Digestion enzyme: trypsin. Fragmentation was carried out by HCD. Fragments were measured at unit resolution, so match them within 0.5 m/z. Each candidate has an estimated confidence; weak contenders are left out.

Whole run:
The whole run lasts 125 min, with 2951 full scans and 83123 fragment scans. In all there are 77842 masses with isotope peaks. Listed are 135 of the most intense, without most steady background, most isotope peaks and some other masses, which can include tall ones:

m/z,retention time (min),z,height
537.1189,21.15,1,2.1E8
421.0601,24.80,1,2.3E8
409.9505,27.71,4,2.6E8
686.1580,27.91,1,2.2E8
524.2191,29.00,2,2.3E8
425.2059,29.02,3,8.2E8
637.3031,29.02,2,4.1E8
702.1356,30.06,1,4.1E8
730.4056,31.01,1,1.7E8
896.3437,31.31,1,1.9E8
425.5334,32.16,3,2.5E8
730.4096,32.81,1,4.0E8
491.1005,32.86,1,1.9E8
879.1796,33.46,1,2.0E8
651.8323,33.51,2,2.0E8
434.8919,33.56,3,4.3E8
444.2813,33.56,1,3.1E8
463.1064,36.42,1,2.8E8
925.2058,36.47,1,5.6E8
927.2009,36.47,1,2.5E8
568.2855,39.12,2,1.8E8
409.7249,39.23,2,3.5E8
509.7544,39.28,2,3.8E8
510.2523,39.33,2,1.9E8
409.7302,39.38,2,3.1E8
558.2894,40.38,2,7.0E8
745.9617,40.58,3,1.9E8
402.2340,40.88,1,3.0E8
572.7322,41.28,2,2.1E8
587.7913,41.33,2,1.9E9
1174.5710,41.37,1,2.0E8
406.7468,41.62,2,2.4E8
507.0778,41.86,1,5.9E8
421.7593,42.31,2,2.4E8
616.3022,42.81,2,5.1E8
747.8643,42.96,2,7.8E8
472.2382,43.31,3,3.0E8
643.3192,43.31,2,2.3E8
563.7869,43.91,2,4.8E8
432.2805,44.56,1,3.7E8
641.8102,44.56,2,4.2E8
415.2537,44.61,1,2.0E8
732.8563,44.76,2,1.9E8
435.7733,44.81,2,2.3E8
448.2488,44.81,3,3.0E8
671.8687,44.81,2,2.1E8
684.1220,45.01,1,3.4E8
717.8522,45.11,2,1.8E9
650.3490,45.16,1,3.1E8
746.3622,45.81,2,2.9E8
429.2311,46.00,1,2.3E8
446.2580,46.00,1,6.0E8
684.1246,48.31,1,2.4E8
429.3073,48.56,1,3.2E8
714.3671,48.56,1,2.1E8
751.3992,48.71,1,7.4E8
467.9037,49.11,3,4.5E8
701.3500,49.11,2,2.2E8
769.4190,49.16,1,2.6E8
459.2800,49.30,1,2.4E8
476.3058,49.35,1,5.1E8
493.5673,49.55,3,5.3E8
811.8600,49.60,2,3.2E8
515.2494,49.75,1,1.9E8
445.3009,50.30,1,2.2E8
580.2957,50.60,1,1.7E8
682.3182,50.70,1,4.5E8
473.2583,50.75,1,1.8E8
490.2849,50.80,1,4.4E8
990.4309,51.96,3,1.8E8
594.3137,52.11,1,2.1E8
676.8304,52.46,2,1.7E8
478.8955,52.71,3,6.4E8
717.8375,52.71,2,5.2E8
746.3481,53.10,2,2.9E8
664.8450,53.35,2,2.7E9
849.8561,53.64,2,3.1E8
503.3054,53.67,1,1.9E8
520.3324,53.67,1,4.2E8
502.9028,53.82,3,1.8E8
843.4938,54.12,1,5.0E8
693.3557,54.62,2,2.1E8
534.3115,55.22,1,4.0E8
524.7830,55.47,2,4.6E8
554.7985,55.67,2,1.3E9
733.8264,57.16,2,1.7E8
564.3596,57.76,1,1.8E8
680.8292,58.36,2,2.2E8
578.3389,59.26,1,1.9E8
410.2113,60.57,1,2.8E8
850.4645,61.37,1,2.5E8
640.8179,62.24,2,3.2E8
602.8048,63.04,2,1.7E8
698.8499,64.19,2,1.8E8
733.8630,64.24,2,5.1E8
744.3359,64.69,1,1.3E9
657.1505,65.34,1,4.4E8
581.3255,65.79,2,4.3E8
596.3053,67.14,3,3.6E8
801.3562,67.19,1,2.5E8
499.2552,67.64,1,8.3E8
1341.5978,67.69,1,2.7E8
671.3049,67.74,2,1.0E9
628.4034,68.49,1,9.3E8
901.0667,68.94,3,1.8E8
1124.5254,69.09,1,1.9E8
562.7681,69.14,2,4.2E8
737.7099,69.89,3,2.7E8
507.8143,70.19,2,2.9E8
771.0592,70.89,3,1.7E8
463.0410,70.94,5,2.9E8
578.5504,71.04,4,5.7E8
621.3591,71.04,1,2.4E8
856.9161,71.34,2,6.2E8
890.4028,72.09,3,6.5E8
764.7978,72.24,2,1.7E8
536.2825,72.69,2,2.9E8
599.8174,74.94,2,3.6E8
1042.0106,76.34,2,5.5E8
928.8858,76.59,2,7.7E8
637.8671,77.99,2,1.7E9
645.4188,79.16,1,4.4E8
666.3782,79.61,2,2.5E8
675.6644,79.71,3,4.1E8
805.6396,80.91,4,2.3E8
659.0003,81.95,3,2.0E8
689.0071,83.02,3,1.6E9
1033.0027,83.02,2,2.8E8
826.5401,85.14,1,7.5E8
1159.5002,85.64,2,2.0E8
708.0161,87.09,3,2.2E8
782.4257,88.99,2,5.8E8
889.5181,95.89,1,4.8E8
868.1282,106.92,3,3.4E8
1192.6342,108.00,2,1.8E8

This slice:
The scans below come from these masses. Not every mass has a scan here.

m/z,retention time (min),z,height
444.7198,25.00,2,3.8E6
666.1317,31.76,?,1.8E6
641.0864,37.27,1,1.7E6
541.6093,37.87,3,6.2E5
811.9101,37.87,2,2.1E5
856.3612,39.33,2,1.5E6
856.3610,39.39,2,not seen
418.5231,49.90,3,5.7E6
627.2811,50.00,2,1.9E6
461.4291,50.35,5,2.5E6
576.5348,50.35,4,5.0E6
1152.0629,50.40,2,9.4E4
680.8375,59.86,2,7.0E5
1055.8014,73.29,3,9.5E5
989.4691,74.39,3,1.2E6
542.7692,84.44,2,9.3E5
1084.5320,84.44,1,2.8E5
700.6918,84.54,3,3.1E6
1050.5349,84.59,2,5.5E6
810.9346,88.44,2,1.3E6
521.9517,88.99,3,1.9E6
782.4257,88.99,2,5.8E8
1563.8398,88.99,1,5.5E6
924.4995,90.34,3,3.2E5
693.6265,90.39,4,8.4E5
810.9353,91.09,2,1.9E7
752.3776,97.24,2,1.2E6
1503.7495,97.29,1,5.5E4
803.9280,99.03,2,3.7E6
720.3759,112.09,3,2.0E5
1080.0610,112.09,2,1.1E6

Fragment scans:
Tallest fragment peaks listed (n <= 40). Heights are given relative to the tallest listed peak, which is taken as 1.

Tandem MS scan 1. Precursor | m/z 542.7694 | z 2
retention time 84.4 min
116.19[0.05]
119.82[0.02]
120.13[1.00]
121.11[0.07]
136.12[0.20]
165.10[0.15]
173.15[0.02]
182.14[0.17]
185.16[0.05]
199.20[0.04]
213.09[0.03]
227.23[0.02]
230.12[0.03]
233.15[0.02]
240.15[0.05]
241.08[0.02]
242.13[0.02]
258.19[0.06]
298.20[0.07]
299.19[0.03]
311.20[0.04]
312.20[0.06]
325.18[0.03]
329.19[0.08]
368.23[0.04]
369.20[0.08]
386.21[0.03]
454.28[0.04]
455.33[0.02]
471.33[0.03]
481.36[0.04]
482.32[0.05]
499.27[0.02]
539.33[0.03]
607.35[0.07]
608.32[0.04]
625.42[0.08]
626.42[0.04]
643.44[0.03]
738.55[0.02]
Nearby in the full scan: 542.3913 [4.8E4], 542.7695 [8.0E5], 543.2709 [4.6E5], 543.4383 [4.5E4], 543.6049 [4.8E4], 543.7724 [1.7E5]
ID: QEAGLGSLFY
How sure: 99%
Interpreted peaks: 182.14 is y1 | 258.19 is b2 | 386.21 is b4 | 499.27 is b5 | 643.44 is b7 | 165.10 is y1-NH3 | 240.15 is b2-H2O | 312.20 is b3-NH3 | 368.23 is b4-H2O | 369.20 is b4-NH3 | 481.36 is b5-H2O | 482.32 is b5-NH3 | 539.33 is b6-NH3 | 625.42 is b7-H2O | 230.12 is a2 | 471.33 is a5 | 329.19 is b3 or y2 | 120.13 is immonium F | 136.12 is immonium Y

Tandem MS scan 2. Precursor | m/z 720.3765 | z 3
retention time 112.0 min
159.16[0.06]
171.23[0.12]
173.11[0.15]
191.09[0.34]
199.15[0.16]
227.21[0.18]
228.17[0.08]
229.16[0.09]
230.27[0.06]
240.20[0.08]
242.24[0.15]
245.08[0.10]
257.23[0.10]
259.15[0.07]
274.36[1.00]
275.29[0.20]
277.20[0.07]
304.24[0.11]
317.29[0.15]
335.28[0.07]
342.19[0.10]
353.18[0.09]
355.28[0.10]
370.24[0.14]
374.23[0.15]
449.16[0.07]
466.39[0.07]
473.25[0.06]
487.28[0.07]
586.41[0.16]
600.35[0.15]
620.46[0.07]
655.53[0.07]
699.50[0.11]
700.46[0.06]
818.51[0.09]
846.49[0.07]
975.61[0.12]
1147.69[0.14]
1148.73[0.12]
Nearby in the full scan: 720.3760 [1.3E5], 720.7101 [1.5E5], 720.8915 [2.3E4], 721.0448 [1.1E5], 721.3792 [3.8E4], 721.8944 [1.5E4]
ID: ILDEEVFEGDIQQLLIIGD
How sure: 99%
Interpreted peaks: 191.09 is y2 | 304.24 is y3 | 227.21 is b2 | 342.19 is b3 | 600.35 is b5 | 699.50 is b6 | 846.49 is b7 | 975.61 is b8 | 1147.69 is b10 | 173.11 is y2-H2O | 199.15 is a2 | 818.51 is a7 | 700.46 is b6 isotope | 1148.73 is b10 isotope

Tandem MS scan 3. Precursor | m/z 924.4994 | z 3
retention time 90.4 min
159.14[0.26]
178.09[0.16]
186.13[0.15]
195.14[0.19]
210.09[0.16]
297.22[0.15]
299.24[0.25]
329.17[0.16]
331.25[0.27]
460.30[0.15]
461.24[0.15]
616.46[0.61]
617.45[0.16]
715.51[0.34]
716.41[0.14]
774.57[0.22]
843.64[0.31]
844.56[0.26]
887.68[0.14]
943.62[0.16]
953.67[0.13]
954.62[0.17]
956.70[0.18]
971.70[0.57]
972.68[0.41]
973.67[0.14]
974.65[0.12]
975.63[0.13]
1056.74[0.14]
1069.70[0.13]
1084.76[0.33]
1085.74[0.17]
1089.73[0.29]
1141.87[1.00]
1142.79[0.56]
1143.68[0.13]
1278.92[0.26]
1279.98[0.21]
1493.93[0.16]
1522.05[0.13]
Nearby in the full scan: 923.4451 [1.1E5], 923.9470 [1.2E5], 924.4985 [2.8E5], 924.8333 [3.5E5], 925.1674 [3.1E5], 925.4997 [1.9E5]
ID: KGIQSFLLSIYNEHGIQQVGVEVGR
How sure: 99%
Interpreted peaks: 331.25 is y3 | 460.30 is y4 | 616.46 is y6 | 715.51 is y7 | 843.64 is y8 | 971.70 is y9 | 1084.76 is y10 | 1141.87 is y11 | 1278.92 is y12 | 1522.05 is y14 | 186.13 is b2 | 299.24 is b3 | 774.57 is b7 | 887.68 is b8 | 1493.93 is b13 | 953.67 is y9-H2O | 954.62 is y9-NH3 | 956.70 is b9-H2O or b17-NH3^2 | 1069.70 is b10-H2O or b19-H2O^2 | 617.45 is y6 isotope | 716.41 is y7 isotope | 972.68 is y9 isotope | 1085.74 is y10 isotope | 1142.79 is y11 isotope | 1279.98 is y12 isotope

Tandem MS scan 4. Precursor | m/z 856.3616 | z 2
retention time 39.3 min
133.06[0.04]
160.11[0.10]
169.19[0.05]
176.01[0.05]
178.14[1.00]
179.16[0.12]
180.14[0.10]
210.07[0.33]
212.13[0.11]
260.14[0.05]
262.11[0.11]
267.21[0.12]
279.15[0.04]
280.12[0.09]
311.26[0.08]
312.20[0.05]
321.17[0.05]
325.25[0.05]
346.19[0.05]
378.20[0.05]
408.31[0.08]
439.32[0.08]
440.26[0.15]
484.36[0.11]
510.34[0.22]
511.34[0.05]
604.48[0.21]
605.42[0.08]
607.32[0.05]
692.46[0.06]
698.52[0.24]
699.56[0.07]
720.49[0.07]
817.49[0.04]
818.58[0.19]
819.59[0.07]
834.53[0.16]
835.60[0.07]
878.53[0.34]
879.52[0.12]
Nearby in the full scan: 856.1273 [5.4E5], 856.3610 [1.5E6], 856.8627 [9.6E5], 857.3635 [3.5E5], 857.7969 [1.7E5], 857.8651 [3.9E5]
ID: HEENPINPGVGQC(cam)C(cam)T
How sure: 99%
Interpreted peaks: 280.12 is y2 | 440.26 is y3 | 878.53 is y8 | 267.21 is b2 | 510.34 is b4 | 720.49 is b6 | 834.53 is b7 | 378.20 is b3-H2O | 817.49 is b7-NH3 | 692.46 is a6 | 511.34 is b4 isotope | 835.60 is b7 isotope | 879.52 is y8 isotope

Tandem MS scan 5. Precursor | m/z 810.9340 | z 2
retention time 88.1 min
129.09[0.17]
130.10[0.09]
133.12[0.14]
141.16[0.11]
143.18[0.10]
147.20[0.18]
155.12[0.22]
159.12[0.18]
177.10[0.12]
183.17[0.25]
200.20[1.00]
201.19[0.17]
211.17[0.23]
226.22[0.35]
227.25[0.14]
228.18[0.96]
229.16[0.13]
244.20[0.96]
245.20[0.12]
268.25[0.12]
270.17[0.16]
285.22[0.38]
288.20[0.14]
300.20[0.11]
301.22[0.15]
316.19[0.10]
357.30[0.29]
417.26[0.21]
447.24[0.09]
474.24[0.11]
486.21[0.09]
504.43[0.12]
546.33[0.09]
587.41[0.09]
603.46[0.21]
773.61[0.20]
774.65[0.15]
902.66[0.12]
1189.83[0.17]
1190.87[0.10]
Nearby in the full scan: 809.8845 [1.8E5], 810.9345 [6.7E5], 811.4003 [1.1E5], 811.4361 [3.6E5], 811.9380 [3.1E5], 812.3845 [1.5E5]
ID: NLGFTE(cam)EGIVFLPK
How sure: 60%
Runners-up: NLGFTEE(cam)GIVFLPK (confidence 10%)
Interpreted peaks (top candidate): 147.20 is y1 | 244.20 is y2 | 357.30 is y3 | 504.43 is y4 | 603.46 is y5 | 773.61 is y7 | 902.66 is y8 | 1189.83 is y10 | 228.18 is b2 | 285.22 is b3 | 129.09 is y1-H2O | 226.22 is y2-H2O | 211.17 is b2-NH3 | 268.25 is b3-NH3 | 200.20 is a2 | 1190.87 is y10 isotope

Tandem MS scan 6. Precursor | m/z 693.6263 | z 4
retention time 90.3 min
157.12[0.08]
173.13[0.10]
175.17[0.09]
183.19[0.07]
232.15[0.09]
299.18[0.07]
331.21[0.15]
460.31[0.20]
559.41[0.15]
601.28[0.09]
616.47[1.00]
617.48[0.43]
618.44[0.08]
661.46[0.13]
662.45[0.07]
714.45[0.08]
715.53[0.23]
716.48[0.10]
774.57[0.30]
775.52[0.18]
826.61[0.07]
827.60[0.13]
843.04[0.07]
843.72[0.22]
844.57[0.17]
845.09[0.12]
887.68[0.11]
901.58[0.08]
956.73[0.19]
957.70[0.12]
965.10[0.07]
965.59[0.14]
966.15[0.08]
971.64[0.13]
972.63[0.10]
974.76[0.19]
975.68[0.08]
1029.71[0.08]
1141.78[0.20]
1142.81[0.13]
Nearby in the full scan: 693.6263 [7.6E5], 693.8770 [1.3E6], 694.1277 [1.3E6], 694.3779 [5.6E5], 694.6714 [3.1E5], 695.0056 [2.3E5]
The same neutral mass as scan 3, at another charge and at about the same time. Recurring here: scan 3's b3, b7, b8, y4, y6, y7, y9 and y11.
ID: KGIQSFLLSIYNEHGIQQVGVEVGR
How sure: 99%
Interpreted peaks: 175.17 is y1 | 232.15 is y2 | 460.31 is y4 | 559.41 is y5 | 616.47 is y6 | 715.53 is y7 | 971.64 is y9 | 1141.78 is y11 | 843.04 is y15^2 | 299.18 is b3 | 661.46 is b6 | 774.57 is b7 | 887.68 is b8 | 974.76 is b9 | 601.28 is b16^3 | 965.10 is b17^2 | 826.61 is y8-NH3 | 331.21 is y3 or b6^2 | 617.48 is y6 isotope | 662.45 is b6 isotope | 716.48 is y7 isotope | 775.52 is b7 isotope | 975.68 is b9 isotope | 1142.81 is y11 isotope

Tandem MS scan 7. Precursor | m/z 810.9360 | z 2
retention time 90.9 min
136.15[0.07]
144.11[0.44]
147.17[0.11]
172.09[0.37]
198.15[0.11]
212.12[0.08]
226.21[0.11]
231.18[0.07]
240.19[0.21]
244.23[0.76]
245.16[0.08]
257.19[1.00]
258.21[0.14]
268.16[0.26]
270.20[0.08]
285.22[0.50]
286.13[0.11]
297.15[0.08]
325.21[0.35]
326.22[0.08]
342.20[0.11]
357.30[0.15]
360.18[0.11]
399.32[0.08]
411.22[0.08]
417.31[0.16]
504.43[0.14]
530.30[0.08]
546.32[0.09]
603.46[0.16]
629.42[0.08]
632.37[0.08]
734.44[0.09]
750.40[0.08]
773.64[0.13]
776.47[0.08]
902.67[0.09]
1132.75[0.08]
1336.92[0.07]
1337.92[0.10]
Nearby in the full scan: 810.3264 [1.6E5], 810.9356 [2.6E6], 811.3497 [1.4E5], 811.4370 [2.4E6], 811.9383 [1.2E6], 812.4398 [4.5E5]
ID: (cam)-NLGFTEEGIVFLPK
How sure: 80%
Interpreted peaks: 147.17 is y1 | 244.23 is y2 | 357.30 is y3 | 504.43 is y4 | 603.46 is y5 | 773.64 is y7 | 902.67 is y8 | 1132.75 is y10 | 1336.92 is y12 | 172.09 is b1 | 285.22 is b2 | 342.20 is b3 | 226.21 is y2-H2O | 268.16 is b2-NH3 | 325.21 is b3-NH3 | 144.11 is a1 | 257.19 is a2

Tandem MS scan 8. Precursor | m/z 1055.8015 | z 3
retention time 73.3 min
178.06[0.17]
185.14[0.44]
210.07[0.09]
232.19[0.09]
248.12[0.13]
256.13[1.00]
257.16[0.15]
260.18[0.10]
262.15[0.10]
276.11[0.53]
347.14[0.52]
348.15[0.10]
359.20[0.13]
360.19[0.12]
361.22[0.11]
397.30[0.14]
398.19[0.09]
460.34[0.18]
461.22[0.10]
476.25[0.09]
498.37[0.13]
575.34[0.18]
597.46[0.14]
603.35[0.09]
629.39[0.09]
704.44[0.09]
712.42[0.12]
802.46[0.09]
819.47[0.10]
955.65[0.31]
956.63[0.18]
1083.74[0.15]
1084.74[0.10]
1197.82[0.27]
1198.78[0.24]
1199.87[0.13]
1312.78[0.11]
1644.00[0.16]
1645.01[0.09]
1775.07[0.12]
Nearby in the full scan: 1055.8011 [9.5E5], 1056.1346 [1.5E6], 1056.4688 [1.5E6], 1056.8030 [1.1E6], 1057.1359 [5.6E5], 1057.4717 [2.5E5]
ID: DC(cam)ALDEDTC(cam)VVIMTETN(deam)NKGSVDVTSYK
How sure: 50%
Runners-up: DC(cam)ALDEDTC(cam)VVIMTETNN(deam)KGSVDVTSYK (confidence 45%)
Interpreted peaks (top candidate): 397.30 is y3 | 498.37 is y4 | 597.46 is y5 | 712.42 is y6 | 955.65 is y9 | 1083.74 is y10 | 1197.82 is y11 | 1312.78 is y12 | 1644.00 is y15 | 1775.07 is y16 | 276.11 is b2 | 347.14 is b3 | 460.34 is b4 | 575.34 is b5 | 704.44 is b6 | 819.47 is b7 | 248.12 is a2 | 956.63 is y9 isotope | 1084.74 is y10 isotope | 1198.78 is y11 isotope | 1645.01 is y15 isotope

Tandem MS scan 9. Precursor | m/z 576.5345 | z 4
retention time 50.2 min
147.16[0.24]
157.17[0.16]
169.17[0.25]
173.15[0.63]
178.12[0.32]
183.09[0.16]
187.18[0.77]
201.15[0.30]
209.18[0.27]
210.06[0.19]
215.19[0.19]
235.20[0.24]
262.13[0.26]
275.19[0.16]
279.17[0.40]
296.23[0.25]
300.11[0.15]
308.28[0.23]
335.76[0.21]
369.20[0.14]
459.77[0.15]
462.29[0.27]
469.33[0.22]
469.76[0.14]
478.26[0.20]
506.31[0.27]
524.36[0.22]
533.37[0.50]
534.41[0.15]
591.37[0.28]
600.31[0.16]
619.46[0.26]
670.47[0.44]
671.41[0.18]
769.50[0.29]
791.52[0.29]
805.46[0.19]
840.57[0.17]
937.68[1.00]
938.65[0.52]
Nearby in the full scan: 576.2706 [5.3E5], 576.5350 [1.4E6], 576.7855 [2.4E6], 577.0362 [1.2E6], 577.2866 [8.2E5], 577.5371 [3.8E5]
ID: VTLAC(cam)HHPSDFTPAVHASLDK
How sure: 90%
Interpreted peaks: 147.16 is y1 | 262.13 is y2 | 462.29 is y4 | 533.37 is y5 | 670.47 is y6 | 335.76 is y6^2 | 769.50 is y7 | 840.57 is y8 | 937.68 is y9 | 469.33 is y9^2 | 201.15 is b2 | 183.09 is b2-H2O | 296.23 is b3-H2O | 173.15 is a2 | 534.41 is y5 isotope | 671.41 is y6 isotope | 938.65 is y9 isotope

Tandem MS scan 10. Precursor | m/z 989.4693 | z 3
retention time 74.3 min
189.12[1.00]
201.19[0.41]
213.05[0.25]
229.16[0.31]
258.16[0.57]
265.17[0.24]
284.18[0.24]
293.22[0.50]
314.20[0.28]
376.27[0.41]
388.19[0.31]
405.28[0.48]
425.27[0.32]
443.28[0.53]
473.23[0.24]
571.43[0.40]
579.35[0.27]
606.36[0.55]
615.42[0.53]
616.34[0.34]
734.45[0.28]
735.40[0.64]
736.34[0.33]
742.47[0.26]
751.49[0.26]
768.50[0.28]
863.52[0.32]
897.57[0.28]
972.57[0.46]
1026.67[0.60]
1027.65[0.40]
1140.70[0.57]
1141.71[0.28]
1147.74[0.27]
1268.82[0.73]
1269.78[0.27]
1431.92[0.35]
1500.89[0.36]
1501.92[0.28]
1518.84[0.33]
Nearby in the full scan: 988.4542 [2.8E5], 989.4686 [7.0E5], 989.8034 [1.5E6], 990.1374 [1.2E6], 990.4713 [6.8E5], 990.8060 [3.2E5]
ID: TSIDLTHEENQYSIGNLKPDTEYEVA
How sure: 90%
Interpreted peaks: 897.57 is b8 | 1026.67 is b9 | 1140.70 is b10 | 1268.82 is b11 | 1431.92 is b12 | 1518.84 is b13 | 1147.74 is y10-NH3 | 284.18 is b3-H2O | 189.12 is y2 or b2 | 768.50 is b7 or y14^2 | 1027.65 is b9 isotope | 1141.71 is b10 isotope | 1269.78 is b11 isotope

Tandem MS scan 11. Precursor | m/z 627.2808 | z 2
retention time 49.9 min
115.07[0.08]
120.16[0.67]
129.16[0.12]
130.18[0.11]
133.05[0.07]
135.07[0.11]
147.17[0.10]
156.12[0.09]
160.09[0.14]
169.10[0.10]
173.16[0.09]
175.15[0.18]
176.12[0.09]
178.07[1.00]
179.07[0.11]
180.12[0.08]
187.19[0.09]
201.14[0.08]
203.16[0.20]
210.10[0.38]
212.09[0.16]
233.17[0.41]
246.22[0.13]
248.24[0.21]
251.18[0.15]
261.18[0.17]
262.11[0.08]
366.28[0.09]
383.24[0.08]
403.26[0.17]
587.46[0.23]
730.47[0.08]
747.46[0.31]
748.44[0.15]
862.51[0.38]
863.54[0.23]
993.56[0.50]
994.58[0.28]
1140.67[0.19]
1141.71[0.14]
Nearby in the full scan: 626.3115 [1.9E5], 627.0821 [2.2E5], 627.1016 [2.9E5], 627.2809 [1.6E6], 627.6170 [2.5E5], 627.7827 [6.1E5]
ID: IFMDC(cam)GFHAR
How sure: 99%
Interpreted peaks: 175.15 is y1 | 246.22 is y2 | 383.24 is y3 | 587.46 is y5 | 747.46 is y6 | 862.51 is y7 | 993.56 is y8 | 1140.67 is y9 | 261.18 is b2 | 366.28 is y3-NH3 | 730.47 is y6-NH3 | 233.17 is a2 | 120.16 is immonium F | 748.44 is y6 isotope | 863.54 is y7 isotope | 994.58 is y8 isotope | 1141.71 is y9 isotope

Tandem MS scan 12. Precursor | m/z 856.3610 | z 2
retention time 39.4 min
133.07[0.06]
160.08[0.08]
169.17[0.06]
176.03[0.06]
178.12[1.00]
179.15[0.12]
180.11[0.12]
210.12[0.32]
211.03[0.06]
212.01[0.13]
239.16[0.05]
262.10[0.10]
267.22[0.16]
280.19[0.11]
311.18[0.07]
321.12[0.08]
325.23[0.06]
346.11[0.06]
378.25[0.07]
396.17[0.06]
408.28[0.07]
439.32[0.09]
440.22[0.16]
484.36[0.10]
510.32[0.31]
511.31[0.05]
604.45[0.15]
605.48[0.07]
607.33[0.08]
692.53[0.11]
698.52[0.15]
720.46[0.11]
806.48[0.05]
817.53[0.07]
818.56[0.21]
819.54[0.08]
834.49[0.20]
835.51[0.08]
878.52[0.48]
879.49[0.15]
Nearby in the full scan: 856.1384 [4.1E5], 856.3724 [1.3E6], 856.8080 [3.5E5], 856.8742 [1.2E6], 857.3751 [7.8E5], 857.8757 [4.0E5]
Same precursor as scan 4 and at about the same time. Recurring here: scan 4's b2, b4, b6, b7, y2, y3 and y8.
ID: HEENPINPGVGQC(cam)C(cam)T
How sure: 99%
Interpreted peaks: 280.19 is y2 | 440.22 is y3 | 878.52 is y8 | 267.22 is b2 | 396.17 is b3 | 510.32 is b4 | 720.46 is b6 | 834.49 is b7 | 262.10 is y2-H2O | 378.25 is b3-H2O | 817.53 is b7-NH3 | 239.16 is a2 | 692.53 is a6 | 806.48 is a7 | 511.31 is b4 isotope | 835.51 is b7 isotope | 879.49 is y8 isotope

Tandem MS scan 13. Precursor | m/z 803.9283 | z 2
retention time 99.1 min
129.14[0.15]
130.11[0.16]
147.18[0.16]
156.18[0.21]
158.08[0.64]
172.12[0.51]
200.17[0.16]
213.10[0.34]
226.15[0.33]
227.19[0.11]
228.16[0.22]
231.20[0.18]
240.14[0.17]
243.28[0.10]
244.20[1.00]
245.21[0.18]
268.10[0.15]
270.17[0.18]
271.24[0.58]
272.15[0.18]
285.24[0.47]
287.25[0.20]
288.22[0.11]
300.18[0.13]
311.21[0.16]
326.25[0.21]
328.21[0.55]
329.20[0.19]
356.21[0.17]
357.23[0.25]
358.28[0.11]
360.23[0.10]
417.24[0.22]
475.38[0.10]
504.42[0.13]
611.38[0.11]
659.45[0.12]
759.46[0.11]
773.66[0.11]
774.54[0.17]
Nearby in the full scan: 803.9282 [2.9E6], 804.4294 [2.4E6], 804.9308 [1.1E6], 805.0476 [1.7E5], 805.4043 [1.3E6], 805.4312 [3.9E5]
ID: (carb)-NLGFTEEGIVFLPK
How sure: 90%
Interpreted peaks: 147.18 is y1 | 244.20 is y2 | 357.23 is y3 | 504.42 is y4 | 773.66 is y7 | 158.08 is b1 | 271.24 is b2 | 328.21 is b3 | 475.38 is b4 | 129.14 is y1-H2O | 226.15 is y2-H2O | 311.21 is b3-NH3 | 300.18 is a3 | 130.11 is a1 or y1-NH3

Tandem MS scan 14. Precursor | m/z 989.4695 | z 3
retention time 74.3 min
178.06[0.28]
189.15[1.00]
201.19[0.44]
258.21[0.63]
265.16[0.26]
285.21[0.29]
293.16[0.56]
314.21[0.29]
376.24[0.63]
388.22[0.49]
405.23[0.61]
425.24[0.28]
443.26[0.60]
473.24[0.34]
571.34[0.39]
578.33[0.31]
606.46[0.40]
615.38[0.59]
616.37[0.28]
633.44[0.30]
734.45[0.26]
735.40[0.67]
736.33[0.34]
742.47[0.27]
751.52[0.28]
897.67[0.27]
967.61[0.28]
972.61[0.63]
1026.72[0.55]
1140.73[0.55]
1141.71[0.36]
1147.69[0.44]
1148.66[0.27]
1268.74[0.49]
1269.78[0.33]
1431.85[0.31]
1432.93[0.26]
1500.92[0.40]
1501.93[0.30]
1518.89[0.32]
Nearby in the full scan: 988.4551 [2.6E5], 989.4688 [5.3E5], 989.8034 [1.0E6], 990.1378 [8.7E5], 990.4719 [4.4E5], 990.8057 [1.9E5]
Same precursor as scan 10 and at about the same time. Recurring here: that scan's b8, b9, b10, b11, b12 and b13.
ID: TSIDLTHEENQYSIGNLKPDTEYEVA
How sure: 75%
Interpreted peaks: 897.67 is b8 | 1026.72 is b9 | 1140.73 is b10 | 1268.74 is b11 | 1431.85 is b12 | 1518.89 is b13 | 1147.69 is y10-NH3 | 189.15 is b2 or y2 | 1141.71 is b10 isotope | 1148.66 is y10-NH3 isotope | 1269.78 is b11 isotope | 1432.93 is b12 isotope

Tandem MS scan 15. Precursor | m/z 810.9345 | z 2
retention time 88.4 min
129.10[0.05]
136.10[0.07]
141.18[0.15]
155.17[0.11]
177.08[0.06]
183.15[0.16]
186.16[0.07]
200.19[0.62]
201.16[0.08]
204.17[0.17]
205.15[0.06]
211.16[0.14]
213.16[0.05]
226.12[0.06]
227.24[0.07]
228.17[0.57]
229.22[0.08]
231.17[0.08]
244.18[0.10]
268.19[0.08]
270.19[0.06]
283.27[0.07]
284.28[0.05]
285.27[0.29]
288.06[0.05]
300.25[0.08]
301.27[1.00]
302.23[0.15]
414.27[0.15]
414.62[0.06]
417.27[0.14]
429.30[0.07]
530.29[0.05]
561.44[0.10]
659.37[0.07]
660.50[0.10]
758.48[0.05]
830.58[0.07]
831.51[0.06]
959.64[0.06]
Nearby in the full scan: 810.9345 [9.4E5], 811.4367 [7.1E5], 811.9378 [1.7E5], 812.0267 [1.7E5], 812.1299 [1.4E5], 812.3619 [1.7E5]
ID: unknown

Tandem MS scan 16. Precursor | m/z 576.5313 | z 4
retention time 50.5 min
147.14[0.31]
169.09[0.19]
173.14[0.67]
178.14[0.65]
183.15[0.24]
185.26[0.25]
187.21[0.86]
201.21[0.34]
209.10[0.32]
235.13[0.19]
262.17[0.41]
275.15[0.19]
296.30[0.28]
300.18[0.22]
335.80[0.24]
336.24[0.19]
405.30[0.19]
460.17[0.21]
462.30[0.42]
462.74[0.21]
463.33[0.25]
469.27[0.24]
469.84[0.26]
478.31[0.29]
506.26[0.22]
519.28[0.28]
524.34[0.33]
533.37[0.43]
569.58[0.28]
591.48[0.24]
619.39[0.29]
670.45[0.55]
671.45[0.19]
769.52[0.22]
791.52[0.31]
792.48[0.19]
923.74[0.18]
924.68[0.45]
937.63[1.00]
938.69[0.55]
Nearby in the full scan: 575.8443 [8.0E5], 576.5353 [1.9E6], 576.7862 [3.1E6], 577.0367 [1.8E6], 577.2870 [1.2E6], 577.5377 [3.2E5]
Same precursor as scan 9 and at about the same time. Shared peaks include scan 9's y2, y4, y5, y6, y6^2, y7, y9 and y9^2.
ID: VTLAC(cam)HHPSDFTPAVHASLDK
How sure: 90%
Interpreted peaks: 147.14 is y1 | 262.17 is y2 | 462.30 is y4 | 533.37 is y5 | 670.45 is y6 | 335.80 is y6^2 | 769.52 is y7 | 937.63 is y9 | 469.27 is y9^2 | 201.21 is b2 | 183.15 is b2-H2O | 296.30 is b3-H2O | 173.14 is a2 | 671.45 is y6 isotope | 938.69 is y9 isotope

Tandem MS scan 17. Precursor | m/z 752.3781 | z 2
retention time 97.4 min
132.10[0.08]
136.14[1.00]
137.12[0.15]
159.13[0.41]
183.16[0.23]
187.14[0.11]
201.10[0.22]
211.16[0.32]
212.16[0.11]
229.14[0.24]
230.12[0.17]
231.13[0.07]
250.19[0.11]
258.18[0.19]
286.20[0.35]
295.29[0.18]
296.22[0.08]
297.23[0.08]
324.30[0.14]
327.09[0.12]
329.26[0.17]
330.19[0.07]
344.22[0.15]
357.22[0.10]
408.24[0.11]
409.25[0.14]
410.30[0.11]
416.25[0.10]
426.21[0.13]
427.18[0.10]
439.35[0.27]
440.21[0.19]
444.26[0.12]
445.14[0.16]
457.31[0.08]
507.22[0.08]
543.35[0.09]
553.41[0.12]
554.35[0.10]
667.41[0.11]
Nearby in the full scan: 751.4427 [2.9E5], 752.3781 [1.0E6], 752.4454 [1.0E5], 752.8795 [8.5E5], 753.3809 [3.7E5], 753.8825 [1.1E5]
ID: VEGAWPLIDNNYL
How sure: 95%
Runners-up: VEGAWPLLDNNYL (confidence 5%)
Interpreted peaks (top candidate): 132.10 is y1 | 295.29 is y2 | 409.25 is y3 | 229.14 is b2 | 286.20 is b3 | 357.22 is b4 | 543.35 is b5 | 211.16 is b2-H2O | 201.10 is a2 | 258.18 is a3 | 329.26 is a4 | 136.14 is immonium Y | 159.13 is immonium W

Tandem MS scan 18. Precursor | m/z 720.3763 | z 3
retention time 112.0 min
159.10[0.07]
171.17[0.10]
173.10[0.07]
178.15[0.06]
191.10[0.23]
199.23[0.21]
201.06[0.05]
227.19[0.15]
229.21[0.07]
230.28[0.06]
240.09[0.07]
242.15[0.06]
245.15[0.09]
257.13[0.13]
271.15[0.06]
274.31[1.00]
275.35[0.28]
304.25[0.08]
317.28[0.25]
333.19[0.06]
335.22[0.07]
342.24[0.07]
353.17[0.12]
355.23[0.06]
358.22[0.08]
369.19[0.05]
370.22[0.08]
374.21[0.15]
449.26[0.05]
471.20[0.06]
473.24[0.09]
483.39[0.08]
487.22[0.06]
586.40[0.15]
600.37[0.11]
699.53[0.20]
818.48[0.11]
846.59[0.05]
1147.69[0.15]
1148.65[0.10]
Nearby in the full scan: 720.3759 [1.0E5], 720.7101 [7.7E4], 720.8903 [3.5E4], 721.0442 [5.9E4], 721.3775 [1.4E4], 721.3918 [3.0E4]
Same precursor as scan 2 and at about the same time. The peaks in common include scan 2's b2, b3, b5, b6, b7, b10, y2 and y3.
ID: ILDEEVFEGDIQQLLIIGD
How sure: 99%
Interpreted peaks: 191.10 is y2 | 304.25 is y3 | 227.19 is b2 | 342.24 is b3 | 471.20 is b4 | 600.37 is b5 | 699.53 is b6 | 846.59 is b7 | 1147.69 is b10 | 173.10 is y2-H2O | 199.23 is a2 | 818.48 is a7 | 1148.65 is b10 isotope

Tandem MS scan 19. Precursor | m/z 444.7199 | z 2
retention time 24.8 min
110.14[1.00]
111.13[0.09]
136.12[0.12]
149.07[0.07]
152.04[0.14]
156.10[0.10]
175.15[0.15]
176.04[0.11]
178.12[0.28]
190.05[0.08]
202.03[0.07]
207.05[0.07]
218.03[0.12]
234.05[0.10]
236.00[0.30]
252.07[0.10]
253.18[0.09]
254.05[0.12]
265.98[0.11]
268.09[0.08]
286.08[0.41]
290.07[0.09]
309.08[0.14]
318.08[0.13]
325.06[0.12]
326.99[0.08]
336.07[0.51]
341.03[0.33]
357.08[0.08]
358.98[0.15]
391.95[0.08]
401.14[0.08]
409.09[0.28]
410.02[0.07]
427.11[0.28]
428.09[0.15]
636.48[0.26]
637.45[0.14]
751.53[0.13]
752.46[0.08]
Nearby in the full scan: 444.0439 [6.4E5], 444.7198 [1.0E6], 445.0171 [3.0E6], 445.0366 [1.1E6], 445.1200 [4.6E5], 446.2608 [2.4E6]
ID: HN(deam)GYLQR
How sure: 85%
Runners-up: HNGYLQ(deam)R (confidence 5%)
Interpreted peaks (top candidate): 175.15 is y1 | 636.48 is y5 | 751.53 is y6 | 136.12 is immonium Y | 637.45 is y5 isotope | 752.46 is y6 isotope

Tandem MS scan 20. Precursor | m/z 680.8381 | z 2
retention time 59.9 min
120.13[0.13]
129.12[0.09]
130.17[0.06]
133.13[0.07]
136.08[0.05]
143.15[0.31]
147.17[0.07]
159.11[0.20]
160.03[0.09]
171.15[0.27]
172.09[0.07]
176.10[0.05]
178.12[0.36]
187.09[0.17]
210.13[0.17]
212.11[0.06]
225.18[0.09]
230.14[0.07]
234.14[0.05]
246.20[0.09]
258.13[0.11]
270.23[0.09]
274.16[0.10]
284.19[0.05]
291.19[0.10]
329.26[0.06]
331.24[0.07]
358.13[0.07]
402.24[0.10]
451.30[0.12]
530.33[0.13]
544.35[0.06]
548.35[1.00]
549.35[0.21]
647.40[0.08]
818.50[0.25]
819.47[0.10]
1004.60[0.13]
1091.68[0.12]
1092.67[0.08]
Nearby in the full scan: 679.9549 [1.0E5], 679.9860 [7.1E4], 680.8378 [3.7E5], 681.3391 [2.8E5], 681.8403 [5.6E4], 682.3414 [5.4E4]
ID: GLVSWGNVPC(cam)GSK
How sure: 99%
Interpreted peaks: 147.17 is y1 | 234.14 is y2 | 291.19 is y3 | 451.30 is y4 | 548.35 is y5 | 647.40 is y6 | 818.50 is y8 | 1004.60 is y9 | 1091.68 is y10 | 171.15 is b2 | 270.23 is b3 | 129.12 is y1-H2O | 274.16 is y3-NH3 | 530.33 is y5-H2O | 143.15 is a2 | 329.26 is a4 | 159.11 is immonium W | 549.35 is y5 isotope | 819.47 is y8 isotope | 1092.67 is y10 isotope

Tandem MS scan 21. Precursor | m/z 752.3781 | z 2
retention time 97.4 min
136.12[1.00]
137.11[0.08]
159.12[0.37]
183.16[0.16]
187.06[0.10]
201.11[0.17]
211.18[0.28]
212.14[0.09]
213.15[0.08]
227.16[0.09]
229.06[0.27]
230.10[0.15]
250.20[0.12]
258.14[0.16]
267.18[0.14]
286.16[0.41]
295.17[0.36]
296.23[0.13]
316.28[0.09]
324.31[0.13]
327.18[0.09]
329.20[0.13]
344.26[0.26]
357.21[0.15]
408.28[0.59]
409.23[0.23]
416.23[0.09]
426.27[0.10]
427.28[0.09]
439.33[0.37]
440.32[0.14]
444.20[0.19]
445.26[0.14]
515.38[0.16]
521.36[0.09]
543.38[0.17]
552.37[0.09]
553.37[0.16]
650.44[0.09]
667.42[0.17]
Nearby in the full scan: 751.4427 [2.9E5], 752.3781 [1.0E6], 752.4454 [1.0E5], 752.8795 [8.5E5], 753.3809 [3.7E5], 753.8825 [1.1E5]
Same precursor as scan 17 and at about the same time. Shared peaks include that scan's b2, b3, b4, b5, y2 and y3.
ID: VEGAWPLIDNNYL
How sure: 95%
Runners-up: VEGAWPLLDNNYL (confidence 5%)
Interpreted peaks (top candidate): 295.17 is y2 | 409.23 is y3 | 229.06 is b2 | 286.16 is b3 | 357.21 is b4 | 543.38 is b5 | 211.18 is b2-H2O | 201.11 is a2 | 258.14 is a3 | 329.20 is a4 | 515.38 is a5 | 136.12 is immonium Y | 159.12 is immonium W

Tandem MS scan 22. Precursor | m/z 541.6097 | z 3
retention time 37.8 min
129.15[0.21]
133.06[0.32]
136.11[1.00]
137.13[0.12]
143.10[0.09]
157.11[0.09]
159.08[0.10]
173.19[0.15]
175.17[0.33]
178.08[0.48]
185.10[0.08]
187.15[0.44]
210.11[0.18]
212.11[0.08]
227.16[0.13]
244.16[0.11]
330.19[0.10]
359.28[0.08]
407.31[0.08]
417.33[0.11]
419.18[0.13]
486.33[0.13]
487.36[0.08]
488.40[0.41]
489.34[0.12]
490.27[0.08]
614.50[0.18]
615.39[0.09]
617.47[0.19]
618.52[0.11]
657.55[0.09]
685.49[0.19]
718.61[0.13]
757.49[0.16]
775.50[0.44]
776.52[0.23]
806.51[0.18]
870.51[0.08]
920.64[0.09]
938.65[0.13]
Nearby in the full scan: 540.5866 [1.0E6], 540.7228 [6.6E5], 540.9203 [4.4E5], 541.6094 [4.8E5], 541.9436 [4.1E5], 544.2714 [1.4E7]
ID: KVGSNAGAYGTEALER
How sure: 99%
Interpreted peaks: 175.17 is y1 | 417.33 is y3 | 488.40 is y4 | 617.47 is y5 | 718.61 is y6 | 775.50 is y7 | 938.65 is y8 | 486.33 is b5 | 614.50 is b7 | 685.49 is b8 | 757.49 is y7-H2O | 136.11 is immonium Y | 489.34 is y4 isotope | 615.39 is b7 isotope | 776.52 is y7 isotope

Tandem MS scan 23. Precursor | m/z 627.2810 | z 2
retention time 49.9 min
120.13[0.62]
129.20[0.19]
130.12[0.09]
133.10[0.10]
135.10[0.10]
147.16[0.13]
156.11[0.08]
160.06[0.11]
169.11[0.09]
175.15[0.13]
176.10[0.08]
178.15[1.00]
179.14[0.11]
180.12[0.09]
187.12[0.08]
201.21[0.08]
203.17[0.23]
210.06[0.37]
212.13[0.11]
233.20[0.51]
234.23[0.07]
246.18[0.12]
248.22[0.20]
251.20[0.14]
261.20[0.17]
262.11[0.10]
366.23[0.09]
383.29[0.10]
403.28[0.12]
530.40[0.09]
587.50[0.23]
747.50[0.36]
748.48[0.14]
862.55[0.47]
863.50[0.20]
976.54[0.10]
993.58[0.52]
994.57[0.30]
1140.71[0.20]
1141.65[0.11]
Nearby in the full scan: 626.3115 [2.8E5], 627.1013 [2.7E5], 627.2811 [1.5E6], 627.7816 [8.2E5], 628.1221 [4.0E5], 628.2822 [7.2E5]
Same precursor as scan 11 and at about the same time. Shared peaks include that scan's y1, y2, y3, y5, y6, y7, y8 and y9.
ID: IFMDC(cam)GFHAR
How sure: 99%
Interpreted peaks: 175.15 is y1 | 246.18 is y2 | 383.29 is y3 | 530.40 is y4 | 587.50 is y5 | 747.50 is y6 | 862.55 is y7 | 993.58 is y8 | 1140.71 is y9 | 261.20 is b2 | 976.54 is y8-NH3 | 233.20 is a2 | 120.13 is immonium F | 748.48 is y6 isotope | 863.50 is y7 isotope | 994.57 is y8 isotope | 1141.65 is y9 isotope

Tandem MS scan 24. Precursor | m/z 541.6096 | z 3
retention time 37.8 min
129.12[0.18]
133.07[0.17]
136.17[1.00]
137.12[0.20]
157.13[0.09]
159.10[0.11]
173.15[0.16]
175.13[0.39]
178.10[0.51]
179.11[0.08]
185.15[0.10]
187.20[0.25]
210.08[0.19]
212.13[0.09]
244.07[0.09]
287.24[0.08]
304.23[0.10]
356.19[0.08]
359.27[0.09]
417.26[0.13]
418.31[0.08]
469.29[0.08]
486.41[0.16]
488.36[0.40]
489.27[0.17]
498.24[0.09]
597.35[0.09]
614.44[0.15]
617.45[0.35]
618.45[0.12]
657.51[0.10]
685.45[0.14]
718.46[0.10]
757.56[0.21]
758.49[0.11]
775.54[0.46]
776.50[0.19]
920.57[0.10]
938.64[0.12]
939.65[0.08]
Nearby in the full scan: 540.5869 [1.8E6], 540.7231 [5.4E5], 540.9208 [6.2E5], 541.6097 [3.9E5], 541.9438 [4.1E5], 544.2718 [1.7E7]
The same precursor as scan 22 and at about the same time. Shared peaks include scan 22's b8, y1, y3, y4, y5, y6, y7 and y8.
ID: KVGSNAGAYGTEALER
How sure: 99%
Interpreted peaks: 175.13 is y1 | 304.23 is y2 | 417.26 is y3 | 488.36 is y4 | 617.45 is y5 | 718.46 is y6 | 775.54 is y7 | 938.64 is y8 | 486.41 is b5 | 614.44 is b7 | 685.45 is b8 | 287.24 is y2-NH3 | 757.56 is y7-H2O | 920.57 is y8-H2O | 469.29 is b5-NH3 | 597.35 is b7-NH3 | 136.17 is immonium Y | 489.27 is y4 isotope | 618.45 is y5 isotope | 776.50 is y7 isotope | 939.65 is y8 isotope

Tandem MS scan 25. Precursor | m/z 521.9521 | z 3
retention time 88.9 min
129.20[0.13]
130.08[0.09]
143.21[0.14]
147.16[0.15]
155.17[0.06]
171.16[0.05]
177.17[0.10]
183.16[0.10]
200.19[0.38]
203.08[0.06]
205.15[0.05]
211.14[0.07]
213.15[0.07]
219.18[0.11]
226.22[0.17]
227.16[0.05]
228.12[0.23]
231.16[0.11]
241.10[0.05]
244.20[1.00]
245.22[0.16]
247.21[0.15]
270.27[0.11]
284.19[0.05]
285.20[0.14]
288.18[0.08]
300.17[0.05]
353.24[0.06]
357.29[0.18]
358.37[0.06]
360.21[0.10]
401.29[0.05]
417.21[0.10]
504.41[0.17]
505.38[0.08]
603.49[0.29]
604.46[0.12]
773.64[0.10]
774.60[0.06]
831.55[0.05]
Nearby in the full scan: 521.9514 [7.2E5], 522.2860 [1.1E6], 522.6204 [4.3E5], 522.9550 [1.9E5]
Against scan 13, this peptide measures about 43.01 Da lighter. Shared peaks include that scan's y1, y2, y3, y4 and y7. Moved by the same mass: that scan's b2 to 228.12, b3 to 285.20.
ID: NLGFTEEGIVFLPK
How sure: 99%
Interpreted peaks: 147.16 is y1 | 244.20 is y2 | 357.29 is y3 | 504.41 is y4 | 603.49 is y5 | 773.64 is y7 | 228.12 is b2 | 285.20 is b3 | 143.21 is b3^2 | 129.20 is y1-H2O | 226.22 is y2-H2O | 211.14 is b2-NH3 | 200.19 is a2 | 358.37 is y3 isotope | 774.60 is y7 isotope

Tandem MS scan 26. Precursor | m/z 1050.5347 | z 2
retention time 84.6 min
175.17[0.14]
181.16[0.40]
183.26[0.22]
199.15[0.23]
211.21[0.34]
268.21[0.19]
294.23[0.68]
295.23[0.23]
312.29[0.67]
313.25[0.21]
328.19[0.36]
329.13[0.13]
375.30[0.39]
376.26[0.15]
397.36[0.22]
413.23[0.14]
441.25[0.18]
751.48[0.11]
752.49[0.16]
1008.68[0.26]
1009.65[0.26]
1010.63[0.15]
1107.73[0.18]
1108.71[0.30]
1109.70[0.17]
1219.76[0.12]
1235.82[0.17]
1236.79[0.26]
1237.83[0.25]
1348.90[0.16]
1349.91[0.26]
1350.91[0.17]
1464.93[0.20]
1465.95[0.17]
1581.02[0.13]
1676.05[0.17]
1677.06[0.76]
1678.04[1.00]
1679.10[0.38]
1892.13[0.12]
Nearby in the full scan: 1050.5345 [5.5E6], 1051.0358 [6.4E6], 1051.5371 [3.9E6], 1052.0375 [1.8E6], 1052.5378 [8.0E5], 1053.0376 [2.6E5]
ID: LPTLPDDIQVQENFDLSR
How sure: 99%
Interpreted peaks: 175.17 is y1 | 375.30 is y3 | 751.48 is y6 | 1008.68 is y8 | 1107.73 is y9 | 1235.82 is y10 | 1348.90 is y11 | 1676.05 is y14 | 211.21 is b2 | 312.29 is b3 | 752.49 is b7 | 1349.91 is b12 | 294.23 is b3-H2O | 183.26 is a2 | 397.36 is a4 | 1350.91 is b12 isotope

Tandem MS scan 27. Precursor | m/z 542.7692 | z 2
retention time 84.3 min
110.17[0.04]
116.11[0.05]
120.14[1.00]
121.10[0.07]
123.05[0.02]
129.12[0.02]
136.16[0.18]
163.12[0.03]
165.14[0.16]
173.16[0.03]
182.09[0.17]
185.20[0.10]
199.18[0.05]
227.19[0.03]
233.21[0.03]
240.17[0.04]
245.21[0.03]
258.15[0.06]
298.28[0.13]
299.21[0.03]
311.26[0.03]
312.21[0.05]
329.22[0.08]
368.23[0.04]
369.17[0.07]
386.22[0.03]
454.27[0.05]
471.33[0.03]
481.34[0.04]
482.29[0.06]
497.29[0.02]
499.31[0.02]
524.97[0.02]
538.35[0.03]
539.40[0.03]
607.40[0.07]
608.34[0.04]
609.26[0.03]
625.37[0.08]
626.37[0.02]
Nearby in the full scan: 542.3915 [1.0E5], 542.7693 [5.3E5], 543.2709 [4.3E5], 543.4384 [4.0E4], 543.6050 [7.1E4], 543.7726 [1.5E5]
Same precursor as scan 1 and at about the same time. Shared peaks include that scan's b2, b4, b5 and y1.
ID: QEAGLGSLFY
How sure: 99%
Interpreted peaks: 182.09 is y1 | 258.15 is b2 | 386.22 is b4 | 499.31 is b5 | 165.14 is y1-NH3 | 240.17 is b2-H2O | 312.21 is b3-NH3 | 368.23 is b4-H2O | 369.17 is b4-NH3 | 481.34 is b5-H2O | 482.29 is b5-NH3 | 538.35 is b6-H2O | 625.37 is b7-H2O | 329.22 is y2 or b3 | 120.14 is immonium F | 136.16 is immonium Y

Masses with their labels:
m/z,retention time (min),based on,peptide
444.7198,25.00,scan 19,HN(deam)GYLQR (site uncertain)
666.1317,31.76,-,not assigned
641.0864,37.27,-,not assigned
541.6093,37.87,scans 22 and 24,KVGSNAGAYGTEALER
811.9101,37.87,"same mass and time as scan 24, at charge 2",KVGSNAGAYGTEALER
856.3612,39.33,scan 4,HEENPINPGVGQC(cam)C(cam)T
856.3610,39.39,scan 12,HEENPINPGVGQC(cam)C(cam)T
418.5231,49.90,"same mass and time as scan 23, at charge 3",IFMDC(cam)GFHAR
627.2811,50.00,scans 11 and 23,IFMDC(cam)GFHAR
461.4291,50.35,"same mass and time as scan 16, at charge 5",VTLAC(cam)HHPSDFTPAVHASLDK
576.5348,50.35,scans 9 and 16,VTLAC(cam)HHPSDFTPAVHASLDK
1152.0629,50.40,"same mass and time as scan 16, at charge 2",VTLAC(cam)HHPSDFTPAVHASLDK
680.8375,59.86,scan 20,GLVSWGNVPC(cam)GSK
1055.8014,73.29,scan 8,DC(cam)ALDEDTC(cam)VVIMTETN(deam)NKGSVDVTSYK (site uncertain)
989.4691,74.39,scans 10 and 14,TSIDLTHEENQYSIGNLKPDTEYEVA
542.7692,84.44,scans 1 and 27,QEAGLGSLFY
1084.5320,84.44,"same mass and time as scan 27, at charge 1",QEAGLGSLFY
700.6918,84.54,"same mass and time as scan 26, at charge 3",LPTLPDDIQVQENFDLSR
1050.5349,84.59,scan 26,LPTLPDDIQVQENFDLSR
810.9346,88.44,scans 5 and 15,NLGFTE(cam)EGIVFLPK (uncertain)
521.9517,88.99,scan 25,NLGFTEEGIVFLPK
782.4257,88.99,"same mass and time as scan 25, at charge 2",NLGFTEEGIVFLPK
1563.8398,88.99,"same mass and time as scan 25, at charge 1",NLGFTEEGIVFLPK
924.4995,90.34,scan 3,KGIQSFLLSIYNEHGIQQVGVEVGR
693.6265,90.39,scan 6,KGIQSFLLSIYNEHGIQQVGVEVGR
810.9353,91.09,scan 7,(cam)-NLGFTEEGIVFLPK (uncertain)
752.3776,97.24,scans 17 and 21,VEGAWPLIDNNYL
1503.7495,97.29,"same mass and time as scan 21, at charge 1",VEGAWPLIDNNYL
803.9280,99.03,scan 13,(carb)-NLGFTEEGIVFLPK
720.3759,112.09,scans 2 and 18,ILDEEVFEGDIQQLLIIGD
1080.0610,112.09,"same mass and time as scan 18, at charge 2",ILDEEVFEGDIQQLLIIGD